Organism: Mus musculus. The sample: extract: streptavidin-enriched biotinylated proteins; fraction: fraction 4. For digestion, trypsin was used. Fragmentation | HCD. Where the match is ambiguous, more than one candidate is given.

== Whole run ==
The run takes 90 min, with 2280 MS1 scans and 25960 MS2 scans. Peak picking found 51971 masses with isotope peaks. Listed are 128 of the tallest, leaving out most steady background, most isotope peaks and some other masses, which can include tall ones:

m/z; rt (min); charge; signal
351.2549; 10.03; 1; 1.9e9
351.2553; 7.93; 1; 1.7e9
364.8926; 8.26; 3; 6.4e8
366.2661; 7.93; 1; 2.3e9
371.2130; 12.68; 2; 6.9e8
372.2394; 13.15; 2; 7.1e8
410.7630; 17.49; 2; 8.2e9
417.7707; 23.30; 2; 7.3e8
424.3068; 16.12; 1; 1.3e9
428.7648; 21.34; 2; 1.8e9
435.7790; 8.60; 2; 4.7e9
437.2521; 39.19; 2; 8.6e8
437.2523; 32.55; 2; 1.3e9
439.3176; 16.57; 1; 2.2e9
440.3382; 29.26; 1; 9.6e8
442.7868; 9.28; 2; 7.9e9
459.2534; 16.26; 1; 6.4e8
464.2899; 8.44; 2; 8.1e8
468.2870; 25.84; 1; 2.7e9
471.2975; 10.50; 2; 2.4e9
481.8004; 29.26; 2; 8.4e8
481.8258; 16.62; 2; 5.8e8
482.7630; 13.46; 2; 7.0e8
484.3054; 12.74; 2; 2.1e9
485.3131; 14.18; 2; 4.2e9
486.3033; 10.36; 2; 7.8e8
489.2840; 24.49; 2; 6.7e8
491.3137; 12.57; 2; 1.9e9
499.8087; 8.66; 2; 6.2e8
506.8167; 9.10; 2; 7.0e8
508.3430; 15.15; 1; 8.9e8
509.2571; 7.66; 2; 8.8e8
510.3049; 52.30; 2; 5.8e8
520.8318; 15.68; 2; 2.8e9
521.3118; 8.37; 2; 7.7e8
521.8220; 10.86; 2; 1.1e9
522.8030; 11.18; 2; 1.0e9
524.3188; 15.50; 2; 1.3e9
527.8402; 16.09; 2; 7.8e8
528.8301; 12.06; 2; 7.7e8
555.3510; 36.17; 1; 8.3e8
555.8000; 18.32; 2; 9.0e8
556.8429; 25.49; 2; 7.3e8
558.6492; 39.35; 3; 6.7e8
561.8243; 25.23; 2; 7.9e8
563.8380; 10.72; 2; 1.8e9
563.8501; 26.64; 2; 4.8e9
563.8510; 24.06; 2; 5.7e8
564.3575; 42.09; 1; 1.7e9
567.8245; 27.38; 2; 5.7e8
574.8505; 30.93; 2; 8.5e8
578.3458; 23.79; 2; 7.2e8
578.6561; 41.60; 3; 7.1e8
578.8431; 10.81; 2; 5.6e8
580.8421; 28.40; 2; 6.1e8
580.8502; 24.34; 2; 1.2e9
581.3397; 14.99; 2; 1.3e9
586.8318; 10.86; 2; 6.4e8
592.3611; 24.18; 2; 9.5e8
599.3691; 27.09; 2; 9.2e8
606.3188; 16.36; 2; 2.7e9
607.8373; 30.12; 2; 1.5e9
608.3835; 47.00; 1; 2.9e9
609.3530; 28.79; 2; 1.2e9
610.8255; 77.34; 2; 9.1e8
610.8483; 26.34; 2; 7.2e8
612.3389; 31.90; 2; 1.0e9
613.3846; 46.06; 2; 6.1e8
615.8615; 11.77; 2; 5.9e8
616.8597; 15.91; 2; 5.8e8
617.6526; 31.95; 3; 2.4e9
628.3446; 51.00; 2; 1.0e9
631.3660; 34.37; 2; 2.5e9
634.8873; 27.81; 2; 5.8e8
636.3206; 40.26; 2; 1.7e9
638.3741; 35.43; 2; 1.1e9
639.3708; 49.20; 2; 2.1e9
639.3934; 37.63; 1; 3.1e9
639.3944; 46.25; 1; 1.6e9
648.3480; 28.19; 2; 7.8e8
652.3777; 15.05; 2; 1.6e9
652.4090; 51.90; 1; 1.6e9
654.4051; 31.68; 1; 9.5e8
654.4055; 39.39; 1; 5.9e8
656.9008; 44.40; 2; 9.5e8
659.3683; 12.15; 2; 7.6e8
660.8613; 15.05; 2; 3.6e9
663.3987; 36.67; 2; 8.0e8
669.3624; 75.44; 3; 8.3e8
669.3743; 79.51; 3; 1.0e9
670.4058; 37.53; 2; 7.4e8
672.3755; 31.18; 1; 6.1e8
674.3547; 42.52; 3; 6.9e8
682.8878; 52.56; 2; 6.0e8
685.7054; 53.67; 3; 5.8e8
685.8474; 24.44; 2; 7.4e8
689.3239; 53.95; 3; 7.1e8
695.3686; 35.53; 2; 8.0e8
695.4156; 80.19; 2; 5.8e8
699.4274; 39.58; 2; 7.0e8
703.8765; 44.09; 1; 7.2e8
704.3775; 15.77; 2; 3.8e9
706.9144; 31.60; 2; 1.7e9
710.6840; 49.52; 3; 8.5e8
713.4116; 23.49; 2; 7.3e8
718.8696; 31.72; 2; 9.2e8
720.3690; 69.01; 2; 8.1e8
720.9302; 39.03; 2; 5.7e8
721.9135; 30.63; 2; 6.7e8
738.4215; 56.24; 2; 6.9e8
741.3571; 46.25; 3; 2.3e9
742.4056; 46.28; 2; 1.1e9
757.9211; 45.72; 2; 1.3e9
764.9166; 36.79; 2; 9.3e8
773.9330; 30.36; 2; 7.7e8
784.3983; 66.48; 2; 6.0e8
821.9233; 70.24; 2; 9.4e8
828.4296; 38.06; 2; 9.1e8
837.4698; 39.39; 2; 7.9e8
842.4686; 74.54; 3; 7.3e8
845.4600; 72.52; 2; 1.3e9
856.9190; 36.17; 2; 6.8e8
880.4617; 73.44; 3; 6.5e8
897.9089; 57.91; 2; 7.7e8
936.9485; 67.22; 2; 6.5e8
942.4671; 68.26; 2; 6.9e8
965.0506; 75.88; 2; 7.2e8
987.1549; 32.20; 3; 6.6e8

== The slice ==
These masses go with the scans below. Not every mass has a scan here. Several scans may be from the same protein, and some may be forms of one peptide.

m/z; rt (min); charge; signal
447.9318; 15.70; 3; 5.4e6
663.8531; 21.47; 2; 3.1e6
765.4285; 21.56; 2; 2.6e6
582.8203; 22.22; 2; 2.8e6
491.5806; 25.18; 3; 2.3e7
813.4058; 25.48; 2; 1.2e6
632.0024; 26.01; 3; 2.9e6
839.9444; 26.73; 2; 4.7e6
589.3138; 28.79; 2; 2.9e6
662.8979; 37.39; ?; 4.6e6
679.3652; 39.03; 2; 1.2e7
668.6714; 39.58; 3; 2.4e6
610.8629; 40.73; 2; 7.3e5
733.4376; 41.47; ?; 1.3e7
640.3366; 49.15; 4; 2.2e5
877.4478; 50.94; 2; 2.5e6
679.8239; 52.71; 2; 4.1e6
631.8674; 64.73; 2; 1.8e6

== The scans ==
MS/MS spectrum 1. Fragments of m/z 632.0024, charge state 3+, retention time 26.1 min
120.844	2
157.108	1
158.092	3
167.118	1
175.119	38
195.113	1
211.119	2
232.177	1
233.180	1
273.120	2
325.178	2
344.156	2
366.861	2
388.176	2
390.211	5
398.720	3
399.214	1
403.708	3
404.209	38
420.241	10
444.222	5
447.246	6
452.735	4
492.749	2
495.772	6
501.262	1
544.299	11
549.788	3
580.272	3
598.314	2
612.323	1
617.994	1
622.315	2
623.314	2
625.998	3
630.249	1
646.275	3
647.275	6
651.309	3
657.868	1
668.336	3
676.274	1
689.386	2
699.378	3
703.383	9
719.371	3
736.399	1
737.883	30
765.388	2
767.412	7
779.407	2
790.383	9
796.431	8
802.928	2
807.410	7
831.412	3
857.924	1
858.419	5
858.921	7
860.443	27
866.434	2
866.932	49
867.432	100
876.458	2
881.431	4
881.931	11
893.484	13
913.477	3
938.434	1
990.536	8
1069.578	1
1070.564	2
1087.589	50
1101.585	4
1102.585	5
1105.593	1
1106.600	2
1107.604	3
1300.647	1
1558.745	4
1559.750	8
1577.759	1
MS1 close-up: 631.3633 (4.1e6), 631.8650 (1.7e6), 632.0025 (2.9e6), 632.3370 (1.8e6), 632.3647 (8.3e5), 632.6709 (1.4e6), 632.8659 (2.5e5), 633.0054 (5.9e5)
Ranking:
1) (+304.21)-DC(+57.02)ARPPPPPLQADR (99%)
Assignments: 157.108: y1-H2O | 158.092: y1-NH3 | 167.118: internal PP-CO | 175.119: y1 | 195.113: internal PP | 273.120: y2-NH3 | 344.156: y3-NH3 | 388.176: internal C(+57.02)AR | 398.720: y7^2+ | 404.209: b4^2+ | 420.241: b1 | 444.222: b5-NH3^2+ | 447.246: y8^2+ | 452.735: b5^2+ | 492.749: b6-NH3^2+ | 495.772: y9^2+ | 501.262: b6^2+ | 544.299: y10^2+ | 549.788: b7^2+ | 580.272: b2 | 598.314: b8^2+ | 622.315: internal PPLQAD | 623.314: a3 | 625.998: parent-H2O^3+ | 651.309: b3 | 657.868: y12^2+ | 699.378: y6 | 703.383: b10^2+ | 737.883: y13^2+ | 767.412: b11^2+ | 779.407: y7-NH3 | 790.383: b4-NH3 | 796.431: y7 | 802.928: b12^2+ | 807.410: b4 | 860.443: b13^2+ | 876.458: y8-NH3 | 893.484: y8 | 990.536: y9 | 1069.578: y10-H2O | 1070.564: y10-NH3 | 1087.589: y10

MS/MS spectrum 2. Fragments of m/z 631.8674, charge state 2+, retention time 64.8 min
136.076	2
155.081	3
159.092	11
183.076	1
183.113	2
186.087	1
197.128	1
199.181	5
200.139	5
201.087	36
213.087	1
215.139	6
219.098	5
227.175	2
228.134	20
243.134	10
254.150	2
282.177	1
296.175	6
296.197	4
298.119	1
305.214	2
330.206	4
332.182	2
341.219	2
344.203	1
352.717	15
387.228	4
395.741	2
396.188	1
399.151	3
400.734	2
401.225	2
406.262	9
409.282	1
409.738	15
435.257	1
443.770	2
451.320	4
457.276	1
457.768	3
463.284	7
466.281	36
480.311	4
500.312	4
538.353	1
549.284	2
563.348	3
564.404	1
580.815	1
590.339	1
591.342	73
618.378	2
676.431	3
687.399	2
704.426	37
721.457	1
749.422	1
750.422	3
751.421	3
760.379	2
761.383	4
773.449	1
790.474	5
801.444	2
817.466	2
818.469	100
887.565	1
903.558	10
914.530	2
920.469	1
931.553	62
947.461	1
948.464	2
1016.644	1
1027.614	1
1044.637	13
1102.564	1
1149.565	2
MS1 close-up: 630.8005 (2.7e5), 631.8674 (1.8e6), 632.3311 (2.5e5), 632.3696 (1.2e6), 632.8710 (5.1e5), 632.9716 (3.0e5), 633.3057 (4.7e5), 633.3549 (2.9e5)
Ranking:
1) (+304.21)-TGQLNLIEA (99%)
Assignments: 186.087: internal GQ | 199.181: internal LI-CO | 200.139: internal LN-CO | 201.087: y2-H2O | 215.139: internal IE-CO | 219.098: y2 | 227.175: internal LI | 228.134: internal LN | 243.134: internal IE | 305.214: intact tag | 332.182: y3 | 341.219: internal LNL | 406.262: b1 | 463.284: b2 | 563.348: a3 | 591.342: b3 | 676.431: a4 | 687.399: b4-NH3 | 704.426: b4 | 790.474: a5 | 801.444: b5-NH3 | 818.469: b5 | 903.558: a6 | 914.530: b6-NH3 | 931.553: b6 | 1016.644: a7 | 1027.614: b7-NH3 | 1044.637: b7

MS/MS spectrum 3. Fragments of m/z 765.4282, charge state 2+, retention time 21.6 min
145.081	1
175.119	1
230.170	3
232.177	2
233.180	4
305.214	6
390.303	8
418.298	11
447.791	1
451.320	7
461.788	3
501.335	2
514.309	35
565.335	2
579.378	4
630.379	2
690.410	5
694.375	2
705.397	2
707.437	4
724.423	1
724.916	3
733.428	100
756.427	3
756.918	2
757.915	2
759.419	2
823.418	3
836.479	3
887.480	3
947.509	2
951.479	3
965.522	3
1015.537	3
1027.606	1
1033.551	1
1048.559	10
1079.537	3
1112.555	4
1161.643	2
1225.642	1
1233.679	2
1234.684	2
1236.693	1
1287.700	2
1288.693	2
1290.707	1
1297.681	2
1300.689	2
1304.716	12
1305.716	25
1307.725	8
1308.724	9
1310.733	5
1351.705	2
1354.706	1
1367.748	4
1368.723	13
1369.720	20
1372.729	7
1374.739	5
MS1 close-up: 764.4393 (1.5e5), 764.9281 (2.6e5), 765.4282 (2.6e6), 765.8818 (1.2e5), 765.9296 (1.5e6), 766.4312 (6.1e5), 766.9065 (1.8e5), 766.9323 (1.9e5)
Ranking:
1) (+304.21)-IM(+15.99)EEQQK(+304.21) (99%)
Assignments: 305.214: intact tag | 390.303: a1 | 418.298: b1 | 451.320: y1 | 501.335: b2-CH4SO | 565.335: b2 | 579.378: y2 | 630.379: b3-CH4SO | 690.410: y3-NH3 | 694.375: b3 | 707.437: y3 | 733.428: parent-CH4SO^2+ | 756.427: parent-H2O^2+ | 756.918: parent-NH3^2+ | 759.419: b4-CH4SO | 823.418: b4 | 836.479: y4 | 887.480: b5-CH4SO | 947.509: y5-H2O | 951.479: b5 | 965.522: y5 | 1015.537: b6-CH4SO | 1048.559: y6-CH4SO | 1079.537: b6 | 1112.555: y6

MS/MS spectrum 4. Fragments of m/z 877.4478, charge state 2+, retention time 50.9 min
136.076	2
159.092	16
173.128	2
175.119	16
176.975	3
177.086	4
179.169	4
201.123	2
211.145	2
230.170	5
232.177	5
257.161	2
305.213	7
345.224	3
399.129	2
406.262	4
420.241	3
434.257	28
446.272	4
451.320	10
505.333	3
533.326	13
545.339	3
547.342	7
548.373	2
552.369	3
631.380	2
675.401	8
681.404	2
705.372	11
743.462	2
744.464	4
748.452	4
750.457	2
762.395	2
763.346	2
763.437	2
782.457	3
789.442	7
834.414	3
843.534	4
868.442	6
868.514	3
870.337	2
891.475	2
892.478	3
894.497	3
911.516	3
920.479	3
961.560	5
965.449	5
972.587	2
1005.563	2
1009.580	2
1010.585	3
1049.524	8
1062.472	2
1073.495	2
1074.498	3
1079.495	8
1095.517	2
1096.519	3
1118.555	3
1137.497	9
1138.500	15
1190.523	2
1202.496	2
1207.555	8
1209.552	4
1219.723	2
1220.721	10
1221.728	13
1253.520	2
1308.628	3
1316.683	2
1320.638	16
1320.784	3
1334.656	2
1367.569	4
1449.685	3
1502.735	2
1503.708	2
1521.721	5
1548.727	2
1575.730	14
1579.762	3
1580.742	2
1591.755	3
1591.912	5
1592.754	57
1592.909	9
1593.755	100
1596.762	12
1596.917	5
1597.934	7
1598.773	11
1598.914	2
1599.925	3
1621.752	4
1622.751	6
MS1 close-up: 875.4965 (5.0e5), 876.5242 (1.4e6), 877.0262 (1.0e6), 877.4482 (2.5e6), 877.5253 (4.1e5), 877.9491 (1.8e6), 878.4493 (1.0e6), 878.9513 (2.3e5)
Ranking:
1) (+304.21)-ELQNMEC(+57.02)VTAVR (99%)
Assignments: 175.119: y1 | 257.161: y2-NH3 | 305.213: intact tag | 345.224: y3 | 406.262: a1 | 434.257: b1 | 446.272: y4 | 545.339: y5 | 547.342: b2 | 675.401: b3 | 705.372: y6 | 789.442: b4 | 834.414: y7 | 868.442: parent-H2O^2+ | 920.479: b5 | 965.449: y8 | 1049.524: b6 | 1062.472: y9-NH3 | 1079.495: y9 | 1190.523: y10-NH3 | 1207.555: y10 | 1209.552: b7 | 1308.628: b8 | 1320.638: y11 | 1579.762: b11

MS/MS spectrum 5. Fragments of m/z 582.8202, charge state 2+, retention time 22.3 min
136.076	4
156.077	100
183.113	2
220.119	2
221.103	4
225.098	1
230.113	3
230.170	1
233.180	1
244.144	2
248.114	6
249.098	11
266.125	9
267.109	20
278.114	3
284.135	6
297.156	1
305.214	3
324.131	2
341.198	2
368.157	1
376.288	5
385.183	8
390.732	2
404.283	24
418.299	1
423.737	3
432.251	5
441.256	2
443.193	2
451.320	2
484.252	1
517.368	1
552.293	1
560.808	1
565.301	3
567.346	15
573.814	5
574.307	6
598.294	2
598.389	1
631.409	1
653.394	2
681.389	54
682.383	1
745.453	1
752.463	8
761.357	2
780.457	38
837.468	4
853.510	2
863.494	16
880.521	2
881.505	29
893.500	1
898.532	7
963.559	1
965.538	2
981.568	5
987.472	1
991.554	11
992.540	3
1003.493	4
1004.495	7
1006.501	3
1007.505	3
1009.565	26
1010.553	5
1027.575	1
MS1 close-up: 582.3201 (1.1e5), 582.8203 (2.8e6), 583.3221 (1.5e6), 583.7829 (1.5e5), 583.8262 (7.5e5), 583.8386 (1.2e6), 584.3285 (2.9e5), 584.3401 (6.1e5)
Ranking:
1) (+304.21)-VYNVTQH (99%)
Assignments: 136.076: imm. Y | 156.077: y1 | 230.113: internal TQ | 266.125: y2-H2O | 267.109: y2-NH3 | 278.114: internal YN | 284.135: y2 | 305.214: intact tag | 368.157: y3-NH3 | 376.288: a1 | 385.183: y3 | 404.283: b1 | 484.252: y4 | 567.346: b2 | 573.814: parent-H2O^2+ | 574.307: parent-NH3^2+ | 598.294: y5 | 653.394: a3 | 681.389: b3 | 752.463: a4 | 761.357: y6 | 780.457: b4 | 853.510: a5 | 863.494: b5-H2O | 881.505: b5 | 981.568: a6 | 991.554: b6-H2O | 992.540: b6-NH3 | 1009.565: b6

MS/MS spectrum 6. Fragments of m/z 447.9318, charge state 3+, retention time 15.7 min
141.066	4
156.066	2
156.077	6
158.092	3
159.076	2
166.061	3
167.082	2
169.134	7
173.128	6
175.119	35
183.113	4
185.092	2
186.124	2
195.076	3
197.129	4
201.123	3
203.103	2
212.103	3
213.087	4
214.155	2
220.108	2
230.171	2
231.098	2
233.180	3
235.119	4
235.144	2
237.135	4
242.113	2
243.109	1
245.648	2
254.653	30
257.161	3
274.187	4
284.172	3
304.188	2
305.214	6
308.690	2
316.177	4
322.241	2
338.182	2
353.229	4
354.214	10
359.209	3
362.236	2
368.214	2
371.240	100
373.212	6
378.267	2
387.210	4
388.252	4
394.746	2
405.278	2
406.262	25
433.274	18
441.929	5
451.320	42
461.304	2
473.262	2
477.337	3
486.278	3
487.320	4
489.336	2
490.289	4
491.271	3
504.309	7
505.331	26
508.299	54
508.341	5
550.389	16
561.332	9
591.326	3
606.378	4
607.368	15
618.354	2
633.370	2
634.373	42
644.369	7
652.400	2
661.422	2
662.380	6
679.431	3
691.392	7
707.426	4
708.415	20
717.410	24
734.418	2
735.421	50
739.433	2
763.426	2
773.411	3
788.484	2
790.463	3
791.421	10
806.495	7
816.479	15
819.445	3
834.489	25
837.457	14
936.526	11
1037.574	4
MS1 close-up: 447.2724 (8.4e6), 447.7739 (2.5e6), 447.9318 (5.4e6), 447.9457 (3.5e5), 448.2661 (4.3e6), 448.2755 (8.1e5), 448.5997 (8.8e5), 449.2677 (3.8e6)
Ranking:
1) (+304.21)-TVETVHPVR (99%)
Assignments: 158.092: y1-NH3 | 169.134: internal PV-CO | 173.128: internal TV-CO | 175.119: y1 | 183.113: internal TV-H2O | 186.124: y3^2+ | 197.129: internal PV | 201.123: internal TV | 203.103: internal ET-CO | 213.087: internal ET-H2O | 231.098: internal ET | 235.119: internal HP | 237.135: internal VH | 254.653: y4^2+ | 257.161: y2-NH3 | 274.187: y2 | 304.188: y5^2+ | 305.214: intact tag | 338.182: internal TVH | 353.229: y3-H2O | 354.214: y3-NH3 | 371.240: y3 | 378.267: a1 | 406.262: b1 | 441.929: parent-H2O^3+ | 477.337: a2 | 486.278: b6^2+ | 487.320: b2-H2O | 490.289: y4-H2O | 491.271: y4-NH3 | 505.331: b2 | 508.299: y4 | 606.378: a3 | 607.368: y5 | 634.373: b3 | 691.392: y6-NH3 | 707.426: a4 | 708.415: y6 | 717.410: b4-H2O | 735.421: b4 | 806.495: a5 | 816.479: b5-H2O | 819.445: y7-H2O | 834.489: b5 | 837.457: y7 | 936.526: y8

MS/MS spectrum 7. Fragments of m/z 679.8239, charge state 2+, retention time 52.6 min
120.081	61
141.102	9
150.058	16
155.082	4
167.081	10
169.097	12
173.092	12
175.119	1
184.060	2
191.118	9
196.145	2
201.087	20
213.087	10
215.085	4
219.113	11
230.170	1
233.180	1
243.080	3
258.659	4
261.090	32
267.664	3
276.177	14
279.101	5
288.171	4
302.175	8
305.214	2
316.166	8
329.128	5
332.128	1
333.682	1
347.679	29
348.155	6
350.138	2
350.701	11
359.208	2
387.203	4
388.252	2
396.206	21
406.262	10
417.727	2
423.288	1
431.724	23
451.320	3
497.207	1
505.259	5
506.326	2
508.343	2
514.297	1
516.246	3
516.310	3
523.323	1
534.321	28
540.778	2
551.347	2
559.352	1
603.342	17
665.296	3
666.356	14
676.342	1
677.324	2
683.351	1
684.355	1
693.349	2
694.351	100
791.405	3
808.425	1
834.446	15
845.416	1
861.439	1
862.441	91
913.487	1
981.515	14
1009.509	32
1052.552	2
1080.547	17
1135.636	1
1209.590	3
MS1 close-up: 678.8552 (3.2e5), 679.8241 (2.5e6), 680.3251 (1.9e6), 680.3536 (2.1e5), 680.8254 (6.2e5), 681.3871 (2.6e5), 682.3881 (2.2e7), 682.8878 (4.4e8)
Ranking:
1) (+304.21)-TQC(+57.02)PAFAEM (99%)
Assignments: 120.081: imm. F | 141.102: internal PA-CO | 150.058: y1 | 169.097: internal PA | 173.092: internal AE-CO | 191.118: internal AF-CO | 201.087: internal AE | 219.113: internal AF | 261.090: y2-H2O | 279.101: y2 | 305.214: intact tag | 316.166: internal PAF | 329.128: internal C(+57.02)PA | 332.128: y3-H2O | 348.155: internal FAE | 350.138: y3 | 387.203: internal PAFA | 406.262: b1 | 497.207: y4 | 506.326: a2 | 516.246: internal PAFAE | 516.310: b2-H2O | 534.321: b2 | 665.296: y6 | 666.356: a3 | 676.342: b3-H2O | 677.324: b3-NH3 | 694.351: b3 | 791.405: b4 | 834.446: a5 | 845.416: b5-NH3 | 862.441: b5 | 981.515: a6 | 1009.509: b6 | 1052.552: a7 | 1080.547: b7 | 1209.590: b8

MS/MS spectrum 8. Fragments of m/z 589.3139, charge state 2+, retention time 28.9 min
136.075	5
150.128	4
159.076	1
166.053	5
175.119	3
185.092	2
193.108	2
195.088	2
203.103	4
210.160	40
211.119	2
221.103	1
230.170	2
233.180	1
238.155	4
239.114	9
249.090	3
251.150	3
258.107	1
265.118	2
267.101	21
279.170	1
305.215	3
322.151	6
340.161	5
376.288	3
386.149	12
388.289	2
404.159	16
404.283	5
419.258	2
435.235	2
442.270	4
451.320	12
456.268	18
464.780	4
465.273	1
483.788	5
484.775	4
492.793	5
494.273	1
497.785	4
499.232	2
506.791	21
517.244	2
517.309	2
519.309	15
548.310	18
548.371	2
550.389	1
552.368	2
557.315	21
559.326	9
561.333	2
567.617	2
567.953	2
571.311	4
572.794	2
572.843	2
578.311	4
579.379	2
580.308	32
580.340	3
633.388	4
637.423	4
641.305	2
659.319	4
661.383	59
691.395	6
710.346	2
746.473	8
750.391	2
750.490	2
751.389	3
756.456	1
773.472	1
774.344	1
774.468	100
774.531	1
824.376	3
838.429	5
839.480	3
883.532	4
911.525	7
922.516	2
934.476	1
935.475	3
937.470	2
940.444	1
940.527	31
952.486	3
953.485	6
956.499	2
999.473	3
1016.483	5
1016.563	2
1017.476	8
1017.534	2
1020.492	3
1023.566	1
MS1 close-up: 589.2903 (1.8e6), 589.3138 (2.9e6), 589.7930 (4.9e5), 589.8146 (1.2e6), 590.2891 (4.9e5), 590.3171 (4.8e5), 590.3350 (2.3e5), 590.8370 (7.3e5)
Ranking:
1) (+304.21)-VDAALHTM(+15.99) (99%)
Assignments: 166.053: y1 | 203.103: y2-CH4SO | 211.119: internal HT-CO | 221.103: internal HT-H2O | 239.114: internal HT | 249.090: y2-H2O | 251.150: internal LH | 258.107: internal DAA | 267.101: y2 | 305.215: intact tag | 340.161: y3-CH4SO | 376.288: a1 | 386.149: y3-H2O | 404.159: y3 | 404.283: b1 | 456.268: b6^2+ | 497.785: b7-H2O^2+ | 499.232: y4-H2O | 506.791: b7^2+ | 517.244: y4 | 519.309: b2 | 557.315: parent-CH4SO^2+ | 580.308: parent-H2O^2+ | 633.388: a4 | 641.305: y6-H2O | 659.319: y6 | 661.383: b4 | 710.346: y7-CH4SO | 746.473: a5 | 756.456: b5-H2O | 774.344: y7 | 774.468: b5 | 883.532: a6 | 911.525: b6

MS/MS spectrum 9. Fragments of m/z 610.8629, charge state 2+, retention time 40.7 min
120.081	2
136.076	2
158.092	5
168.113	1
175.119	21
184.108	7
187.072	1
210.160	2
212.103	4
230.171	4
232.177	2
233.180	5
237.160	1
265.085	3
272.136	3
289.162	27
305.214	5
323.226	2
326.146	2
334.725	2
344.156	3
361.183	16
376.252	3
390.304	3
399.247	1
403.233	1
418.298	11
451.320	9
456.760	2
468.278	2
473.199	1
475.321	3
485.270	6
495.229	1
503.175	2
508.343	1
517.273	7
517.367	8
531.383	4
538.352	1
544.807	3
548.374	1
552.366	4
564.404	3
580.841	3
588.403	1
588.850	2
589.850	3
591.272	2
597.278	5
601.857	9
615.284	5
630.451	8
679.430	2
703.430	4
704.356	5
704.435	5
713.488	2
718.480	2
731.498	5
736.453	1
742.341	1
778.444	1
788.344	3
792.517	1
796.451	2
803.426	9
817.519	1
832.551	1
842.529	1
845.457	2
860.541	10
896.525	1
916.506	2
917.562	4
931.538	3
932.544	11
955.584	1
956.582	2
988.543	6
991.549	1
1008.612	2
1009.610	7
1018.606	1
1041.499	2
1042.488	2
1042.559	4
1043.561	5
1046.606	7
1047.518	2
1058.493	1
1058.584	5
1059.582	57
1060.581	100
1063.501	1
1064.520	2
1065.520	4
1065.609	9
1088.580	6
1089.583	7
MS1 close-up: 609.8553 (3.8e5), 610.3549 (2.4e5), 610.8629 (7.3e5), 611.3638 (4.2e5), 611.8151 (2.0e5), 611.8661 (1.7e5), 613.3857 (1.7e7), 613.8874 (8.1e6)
Ranking:
1) (+304.21)-LVLTEGER (99%)
Assignments: 158.092: y1-NH3 | 175.119: y1 | 305.214: intact tag | 344.156: y3-NH3 | 361.183: y3 | 390.304: a1 | 418.298: b1 | 473.199: y4-NH3 | 517.367: b2 | 591.272: y5 | 601.857: parent-H2O^2+ | 630.451: b3 | 704.356: y6 | 713.488: b4-H2O | 731.498: b4 | 803.426: y7 | 832.551: a5 | 842.529: b5-H2O | 860.541: b5 | 917.562: b6 | 1018.606: a7 | 1046.606: b7

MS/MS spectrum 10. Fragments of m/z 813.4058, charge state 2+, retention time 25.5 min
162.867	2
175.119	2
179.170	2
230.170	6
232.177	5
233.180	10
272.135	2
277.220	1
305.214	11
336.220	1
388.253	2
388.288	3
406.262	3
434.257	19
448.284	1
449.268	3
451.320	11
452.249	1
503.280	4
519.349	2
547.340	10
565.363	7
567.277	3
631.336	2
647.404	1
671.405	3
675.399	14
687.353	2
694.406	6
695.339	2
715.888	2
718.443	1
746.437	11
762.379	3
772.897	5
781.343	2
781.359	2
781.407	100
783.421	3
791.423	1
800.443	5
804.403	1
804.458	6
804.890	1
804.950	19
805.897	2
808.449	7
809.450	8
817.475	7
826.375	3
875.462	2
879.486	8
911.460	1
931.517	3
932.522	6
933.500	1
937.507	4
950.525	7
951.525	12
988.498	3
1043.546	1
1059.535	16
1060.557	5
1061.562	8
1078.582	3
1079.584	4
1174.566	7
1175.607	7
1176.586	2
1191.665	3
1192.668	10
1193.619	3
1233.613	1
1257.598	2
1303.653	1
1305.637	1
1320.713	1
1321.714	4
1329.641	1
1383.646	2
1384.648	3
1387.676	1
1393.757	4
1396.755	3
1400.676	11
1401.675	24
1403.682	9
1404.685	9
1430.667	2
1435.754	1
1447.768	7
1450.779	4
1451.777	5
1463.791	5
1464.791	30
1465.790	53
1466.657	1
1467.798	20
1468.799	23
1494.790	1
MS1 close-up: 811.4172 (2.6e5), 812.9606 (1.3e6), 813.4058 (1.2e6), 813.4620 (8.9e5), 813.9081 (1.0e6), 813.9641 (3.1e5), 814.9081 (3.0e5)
Ranking:
1) (+304.21)-M(+15.99)DAGMIGNQVNR (90%)
Assignments: 175.119: y1 | 272.135: y2-NH3 | 305.214: intact tag | 452.249: b1 | 503.280: b2-CH4SO | 567.277: b2 | 631.336: b4-CH4SO | 687.353: y6 | 695.339: b4 | 762.379: b5-CH4SO | 781.407: parent-CH4SO^2+ | 800.443: y7 | 804.403: parent-H2O^2+ | 804.890: parent-NH3^2+ | 826.375: b5 | 875.462: b6-CH4SO | 988.498: y9 | 1059.535: y10 | 1174.566: y11
Probable co-eluting peptide: (+304.21)-ELQAANENK(+304.21), 2+, precursor 812.96. Ions: 451.320: y1 | 547.340: b2 | 565.363: y2 | 675.399: b3 | 694.406: y3 | 746.437: b4 | 808.449: y4 | 817.475: b5 | 879.486: y5 | 931.517: b6 | 950.525: y6 | 1060.557: b7 | 1078.582: y7 | 1191.665: y8

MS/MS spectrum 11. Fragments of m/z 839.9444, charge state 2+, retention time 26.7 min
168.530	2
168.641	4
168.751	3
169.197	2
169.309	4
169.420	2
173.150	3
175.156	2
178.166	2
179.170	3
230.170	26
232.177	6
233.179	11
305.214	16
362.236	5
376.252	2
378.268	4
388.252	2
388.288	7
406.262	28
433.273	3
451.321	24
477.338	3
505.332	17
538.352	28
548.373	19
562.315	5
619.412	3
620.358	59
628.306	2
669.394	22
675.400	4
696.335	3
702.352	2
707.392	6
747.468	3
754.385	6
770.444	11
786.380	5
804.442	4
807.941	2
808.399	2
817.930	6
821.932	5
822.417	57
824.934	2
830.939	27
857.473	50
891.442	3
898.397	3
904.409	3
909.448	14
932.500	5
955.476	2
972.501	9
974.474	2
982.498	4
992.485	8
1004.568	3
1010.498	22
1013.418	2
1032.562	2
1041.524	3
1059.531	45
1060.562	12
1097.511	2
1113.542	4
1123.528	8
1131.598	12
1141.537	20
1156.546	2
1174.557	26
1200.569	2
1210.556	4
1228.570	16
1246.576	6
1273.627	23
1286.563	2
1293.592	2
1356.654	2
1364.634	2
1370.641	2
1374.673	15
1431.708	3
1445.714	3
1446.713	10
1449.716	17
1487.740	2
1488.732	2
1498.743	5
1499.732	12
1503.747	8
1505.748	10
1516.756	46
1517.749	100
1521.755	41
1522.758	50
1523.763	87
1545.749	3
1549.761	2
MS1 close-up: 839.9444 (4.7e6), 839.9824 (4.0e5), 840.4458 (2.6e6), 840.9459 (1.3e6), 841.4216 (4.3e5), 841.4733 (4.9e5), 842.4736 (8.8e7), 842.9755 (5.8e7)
Ranking:
1) (+304.21)-TVDSDSTMSK(+304.21) (99%)
Assignments: 305.214: intact tag | 378.268: a1 | 406.262: b1 | 451.321: y1 | 477.338: a2 | 505.332: b2 | 538.352: y2 | 620.358: b3 | 628.306: y9-H2O^2+ | 669.394: y3 | 707.392: b4 | 770.444: y4 | 822.417: b5 | 830.939: parent-H2O^2+ | 857.473: y5 | 891.442: b6-H2O | 909.448: b6 | 955.476: y6-NH3 | 972.501: y6 | 982.498: a7 | 992.485: b7-H2O | 1010.498: b7 | 1041.524: y7-H2O | 1059.531: y7 | 1113.542: a8 | 1123.528: b8-H2O | 1141.537: b8 | 1156.546: y8-H2O | 1174.557: y8 | 1200.569: a9 | 1210.556: b9-H2O | 1228.570: b9 | 1273.627: y9

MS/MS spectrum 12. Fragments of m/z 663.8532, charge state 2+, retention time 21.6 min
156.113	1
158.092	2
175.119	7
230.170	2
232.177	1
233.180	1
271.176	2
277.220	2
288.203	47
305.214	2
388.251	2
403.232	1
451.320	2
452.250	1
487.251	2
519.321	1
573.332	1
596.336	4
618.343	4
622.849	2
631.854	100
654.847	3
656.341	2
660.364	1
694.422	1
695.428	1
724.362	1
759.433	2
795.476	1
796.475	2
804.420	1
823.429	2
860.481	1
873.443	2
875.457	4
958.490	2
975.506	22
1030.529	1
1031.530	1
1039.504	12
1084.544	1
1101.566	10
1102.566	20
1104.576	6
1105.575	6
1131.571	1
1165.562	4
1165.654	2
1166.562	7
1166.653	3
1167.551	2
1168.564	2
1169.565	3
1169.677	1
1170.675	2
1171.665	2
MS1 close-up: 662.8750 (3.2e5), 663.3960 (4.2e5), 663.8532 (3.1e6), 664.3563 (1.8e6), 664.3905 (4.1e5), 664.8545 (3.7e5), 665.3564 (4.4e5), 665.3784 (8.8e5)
Ranking:
1) (+304.21)-M(+15.99)ANSVTDLR (99%)
Assignments: 158.092: y1-NH3 | 175.119: y1 | 271.176: y2-NH3 | 288.203: y2 | 305.214: intact tag | 403.232: y3 | 452.250: b1 | 487.251: y4-NH3 | 573.332: b3-CH4SO | 631.854: parent-CH4SO^2+ | 654.847: parent-H2O^2+ | 660.364: b4-CH4SO | 724.362: b4 | 759.433: b5-CH4SO | 804.420: y7 | 823.429: b5 | 860.481: b6-CH4SO | 875.457: y8 | 975.506: b7-CH4SO | 1039.504: b7

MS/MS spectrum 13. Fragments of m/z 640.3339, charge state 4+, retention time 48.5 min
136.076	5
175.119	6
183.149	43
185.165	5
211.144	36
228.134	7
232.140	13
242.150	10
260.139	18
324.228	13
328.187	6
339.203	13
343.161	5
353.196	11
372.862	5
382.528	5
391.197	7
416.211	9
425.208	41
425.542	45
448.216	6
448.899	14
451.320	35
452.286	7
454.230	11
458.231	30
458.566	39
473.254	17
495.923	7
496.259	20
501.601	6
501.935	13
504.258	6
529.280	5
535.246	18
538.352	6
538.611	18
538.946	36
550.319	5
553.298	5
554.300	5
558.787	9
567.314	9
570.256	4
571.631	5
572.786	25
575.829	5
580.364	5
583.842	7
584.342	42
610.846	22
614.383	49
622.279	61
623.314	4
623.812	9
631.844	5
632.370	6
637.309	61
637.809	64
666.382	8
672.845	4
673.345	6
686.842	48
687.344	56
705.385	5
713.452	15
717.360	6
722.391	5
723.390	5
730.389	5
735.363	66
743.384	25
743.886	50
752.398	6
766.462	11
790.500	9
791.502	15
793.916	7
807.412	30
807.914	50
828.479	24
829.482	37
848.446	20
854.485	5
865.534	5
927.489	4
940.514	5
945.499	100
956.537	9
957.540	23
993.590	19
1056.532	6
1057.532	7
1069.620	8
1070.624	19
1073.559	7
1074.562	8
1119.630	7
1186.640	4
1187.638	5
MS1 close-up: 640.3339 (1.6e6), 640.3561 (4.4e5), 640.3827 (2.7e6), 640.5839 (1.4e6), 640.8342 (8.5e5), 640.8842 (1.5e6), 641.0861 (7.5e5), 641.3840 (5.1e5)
Ranking:
1) (+304.21)-REDQSSHEVLQPLLSSSEGR (99%)
Assignments: 175.119: y1 | 232.140: y2 | 324.228: internal PLL | 339.203: internal LQP | 353.196: b3^2+ | 416.211: y8-NH3^2+ | 425.208: b8^3+ | 425.542: b8^3+ iso1 | 448.216: y4 | 452.286: internal LQPL | 458.231: b9^3+ | 458.566: b9^3+ iso1 | 473.254: y9^2+ | 495.923: b10^3+ | 504.258: b6^2+ | 535.246: y5 | 538.611: b11^3+ | 572.786: b7^2+ | 622.279: y6 | 637.309: b8^2+ | 637.809: b8^2+ iso1 | 686.842: b9^2+ | 687.344: b9^2+ iso1 | 705.385: b3 | 735.363: y7 | 743.384: b10^2+ | 807.412: b11^2+ | 807.914: b11^2+ iso1 | 848.446: y8 | 945.499: y9 | 1056.532: y10-NH3 | 1057.532: y10-NH3 iso1 | 1073.559: y10 | 1074.562: y10 iso1 | 1186.640: y11 | 1187.638: y11 iso1

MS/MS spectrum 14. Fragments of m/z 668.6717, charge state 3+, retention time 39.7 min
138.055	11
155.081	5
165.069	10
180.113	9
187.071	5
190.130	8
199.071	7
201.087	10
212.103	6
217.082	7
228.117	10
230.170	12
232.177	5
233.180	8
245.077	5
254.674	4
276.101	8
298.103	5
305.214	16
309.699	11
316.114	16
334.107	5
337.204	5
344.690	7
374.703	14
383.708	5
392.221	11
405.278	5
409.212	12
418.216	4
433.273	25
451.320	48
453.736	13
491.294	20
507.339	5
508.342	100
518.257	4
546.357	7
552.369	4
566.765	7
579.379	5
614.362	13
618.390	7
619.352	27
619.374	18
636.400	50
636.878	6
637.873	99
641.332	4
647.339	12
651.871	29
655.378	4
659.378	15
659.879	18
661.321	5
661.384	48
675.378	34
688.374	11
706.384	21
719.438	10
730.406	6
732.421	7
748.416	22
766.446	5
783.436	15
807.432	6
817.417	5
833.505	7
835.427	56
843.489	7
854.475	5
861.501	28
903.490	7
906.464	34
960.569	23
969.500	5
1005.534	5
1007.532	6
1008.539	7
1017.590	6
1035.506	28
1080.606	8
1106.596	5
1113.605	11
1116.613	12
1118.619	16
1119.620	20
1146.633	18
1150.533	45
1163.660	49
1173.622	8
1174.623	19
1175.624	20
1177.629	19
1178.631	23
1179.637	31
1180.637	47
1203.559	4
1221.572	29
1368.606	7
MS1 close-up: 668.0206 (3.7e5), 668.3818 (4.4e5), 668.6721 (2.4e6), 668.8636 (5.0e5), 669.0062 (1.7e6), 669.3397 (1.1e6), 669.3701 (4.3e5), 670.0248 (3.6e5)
Ranking:
1) (+304.21)-WQSEAEDAM(+15.99)QGK(+304.21) (99%)
Assignments: 254.674: y2^2+ | 298.103: internal AED-H2O | 305.214: intact tag | 316.114: internal AED | 334.107: internal DAM(+15.99) | 383.708: y4-NH3^2+ | 392.221: y4^2+ | 451.320: y1 | 491.294: b1 | 508.342: y2 | 618.390: y3-H2O | 619.352: b2 | 619.374: y3-NH3 | 636.400: y3 | 647.339: parent-CH4SO^3+ | 688.374: b3-H2O | 706.384: b3 | 719.438: y4-CH4SO | 783.436: y4 | 807.432: a4 | 817.417: b4-H2O | 835.427: b4 | 854.475: y5 | 906.464: b5 | 969.500: y6 | 1035.506: b6 | 1150.533: b7 | 1203.559: b8-H2O | 1221.572: b8 | 1368.606: b9

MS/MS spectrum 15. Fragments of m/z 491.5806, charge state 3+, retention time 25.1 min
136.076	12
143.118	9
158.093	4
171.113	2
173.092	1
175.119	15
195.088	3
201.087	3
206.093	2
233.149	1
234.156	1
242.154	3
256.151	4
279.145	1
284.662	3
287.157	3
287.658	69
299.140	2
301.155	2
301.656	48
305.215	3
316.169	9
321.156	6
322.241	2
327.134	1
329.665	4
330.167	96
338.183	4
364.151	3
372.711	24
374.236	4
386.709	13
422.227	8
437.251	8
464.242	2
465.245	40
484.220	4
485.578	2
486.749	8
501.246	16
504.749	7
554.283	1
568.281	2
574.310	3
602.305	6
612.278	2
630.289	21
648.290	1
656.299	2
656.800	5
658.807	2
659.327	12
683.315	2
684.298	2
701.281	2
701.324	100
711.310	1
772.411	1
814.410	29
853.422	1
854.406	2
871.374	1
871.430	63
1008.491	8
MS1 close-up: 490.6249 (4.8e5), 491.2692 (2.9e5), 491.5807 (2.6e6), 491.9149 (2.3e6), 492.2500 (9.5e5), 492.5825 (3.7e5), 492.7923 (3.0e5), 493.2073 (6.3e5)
Ranking:
1) (+304.21)-C(+57.02)HGIAEYYR (99%)
Assignments: 136.076: imm. Y | 143.118: internal GI-CO | 158.093: y1-NH3 | 171.113: internal GI | 173.092: internal AE-CO | 175.119: y1 | 195.088: internal HG | 201.087: internal AE | 299.140: internal YY-CO | 301.656: b2^2+ | 305.215: intact tag | 321.156: y2-NH3 | 327.134: internal YY | 330.167: b3^2+ | 338.183: y2 | 364.151: internal AEY | 386.709: b4^2+ | 422.227: b5^2+ | 437.251: a1 | 465.245: b1 | 484.220: y3-NH3 | 485.578: parent-H2O^3+ | 486.749: b6^2+ | 501.246: y3 | 504.749: y8^2+ | 568.281: b7^2+ | 574.310: a2 | 602.305: b2 | 612.278: y4-H2O | 630.289: y4 | 659.327: b3 | 683.315: y5-H2O | 684.298: y5-NH3 | 701.324: y5 | 772.411: b4 | 814.410: y6 | 853.422: y7-H2O | 854.406: y7-NH3 | 871.430: y7 | 1008.491: y8

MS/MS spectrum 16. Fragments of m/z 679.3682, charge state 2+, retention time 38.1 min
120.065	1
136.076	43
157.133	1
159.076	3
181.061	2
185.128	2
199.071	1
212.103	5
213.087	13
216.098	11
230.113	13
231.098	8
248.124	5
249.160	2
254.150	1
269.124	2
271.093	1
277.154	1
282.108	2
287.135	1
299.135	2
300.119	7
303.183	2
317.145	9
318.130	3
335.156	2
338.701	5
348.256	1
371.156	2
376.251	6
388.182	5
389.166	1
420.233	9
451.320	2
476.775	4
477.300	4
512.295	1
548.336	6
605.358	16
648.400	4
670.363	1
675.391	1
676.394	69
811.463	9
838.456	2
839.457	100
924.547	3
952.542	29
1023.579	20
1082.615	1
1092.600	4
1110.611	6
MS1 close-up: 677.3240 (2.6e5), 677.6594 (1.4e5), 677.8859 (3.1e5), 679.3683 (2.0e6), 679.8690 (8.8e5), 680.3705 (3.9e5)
Ranking:
1) (+304.21)-ATAGAYIASQT (99%)
Assignments: 120.065: y1 | 136.076: imm. Y | 157.133: internal IA-CO | 159.076: internal AS | 185.128: internal IA | 216.098: internal SQ | 230.113: y2-H2O | 231.098: y2-NH3 | 248.124: y2 | 249.160: internal YI-CO | 269.124: internal ASQ-H2O | 277.154: internal YI | 287.135: internal ASQ | 317.145: y3-H2O | 318.130: y3-NH3 | 335.156: y3 | 348.256: a1 | 376.251: b1 | 388.182: y4-H2O | 389.166: y4-NH3 | 477.300: b2 | 548.336: b3 | 605.358: b4 | 648.400: a5 | 670.363: parent-H2O^2+ | 676.394: b5 | 811.463: a6 | 839.457: b6 | 924.547: a7 | 952.542: b7 | 1023.579: b8 | 1082.615: a9 | 1092.600: b9-H2O | 1110.611: b9

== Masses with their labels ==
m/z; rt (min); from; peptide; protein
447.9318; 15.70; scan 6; (+304.21)-TVETVHPVR; Hectd4
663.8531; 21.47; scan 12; (+304.21)-M(+15.99)ANSVTDLR; Naa35
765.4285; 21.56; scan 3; (+304.21)-IM(+15.99)EEQQK(+304.21); Naa35
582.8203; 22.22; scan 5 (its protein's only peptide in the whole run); (+304.21)-VYNVTQH; Rpl21 (rests on one peptide)
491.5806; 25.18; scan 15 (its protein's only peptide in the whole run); (+304.21)-C(+57.02)HGIAEYYR; Slc25a51 (rests on one peptide)
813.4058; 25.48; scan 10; (+304.21)-M(+15.99)DAGMIGNQVNR; Naa35
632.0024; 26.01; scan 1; (+304.21)-DC(+57.02)ARPPPPPLQADR; Hectd4
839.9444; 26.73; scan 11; (+304.21)-TVDSDSTMSK(+304.21); Aplp2
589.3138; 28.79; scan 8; (+304.21)-VDAALHTM(+15.99); Naa35
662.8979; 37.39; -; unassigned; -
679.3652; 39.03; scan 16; (+304.21)-ATAGAYIASQT; Psmb5
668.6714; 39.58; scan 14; (+304.21)-WQSEAEDAM(+15.99)QGK(+304.21); Hectd4
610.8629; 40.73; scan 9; (+304.21)-LVLTEGER; Hectd4
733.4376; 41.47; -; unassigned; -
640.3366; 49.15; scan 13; (+304.21)-REDQSSHEVLQPLLSSSEGR; Hectd4
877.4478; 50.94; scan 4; (+304.21)-ELQNMEC(+57.02)VTAVR; Hectd4
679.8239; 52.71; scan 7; (+304.21)-TQC(+57.02)PAFAEM; Hectd4
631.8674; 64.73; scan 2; (+304.21)-TGQLNLIEA; Hectd4

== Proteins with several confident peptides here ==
- Scans 1, 2, 4, 6, 7, 9, 13 and 14: 8 peptides of HECT domain E3 ubiquitin protein ligase 4 (Hectd4, E9Q2E4). These scans cover residues 796-803, 1017-1025, 1069-1077, 1391-1402, 1959-1978, 2344-2357, 3053-3061 and 4252-4263 of its 4418 residues.
- Scans 3, 8, 10 and 12: 4 peptides of N-alpha-acetyltransferase 35, NatC auxiliary subunit (Naa35, Q6PHQ8). These scans cover residues 70-81, 184-192, 467-474 and 550-556 of its 725 residues.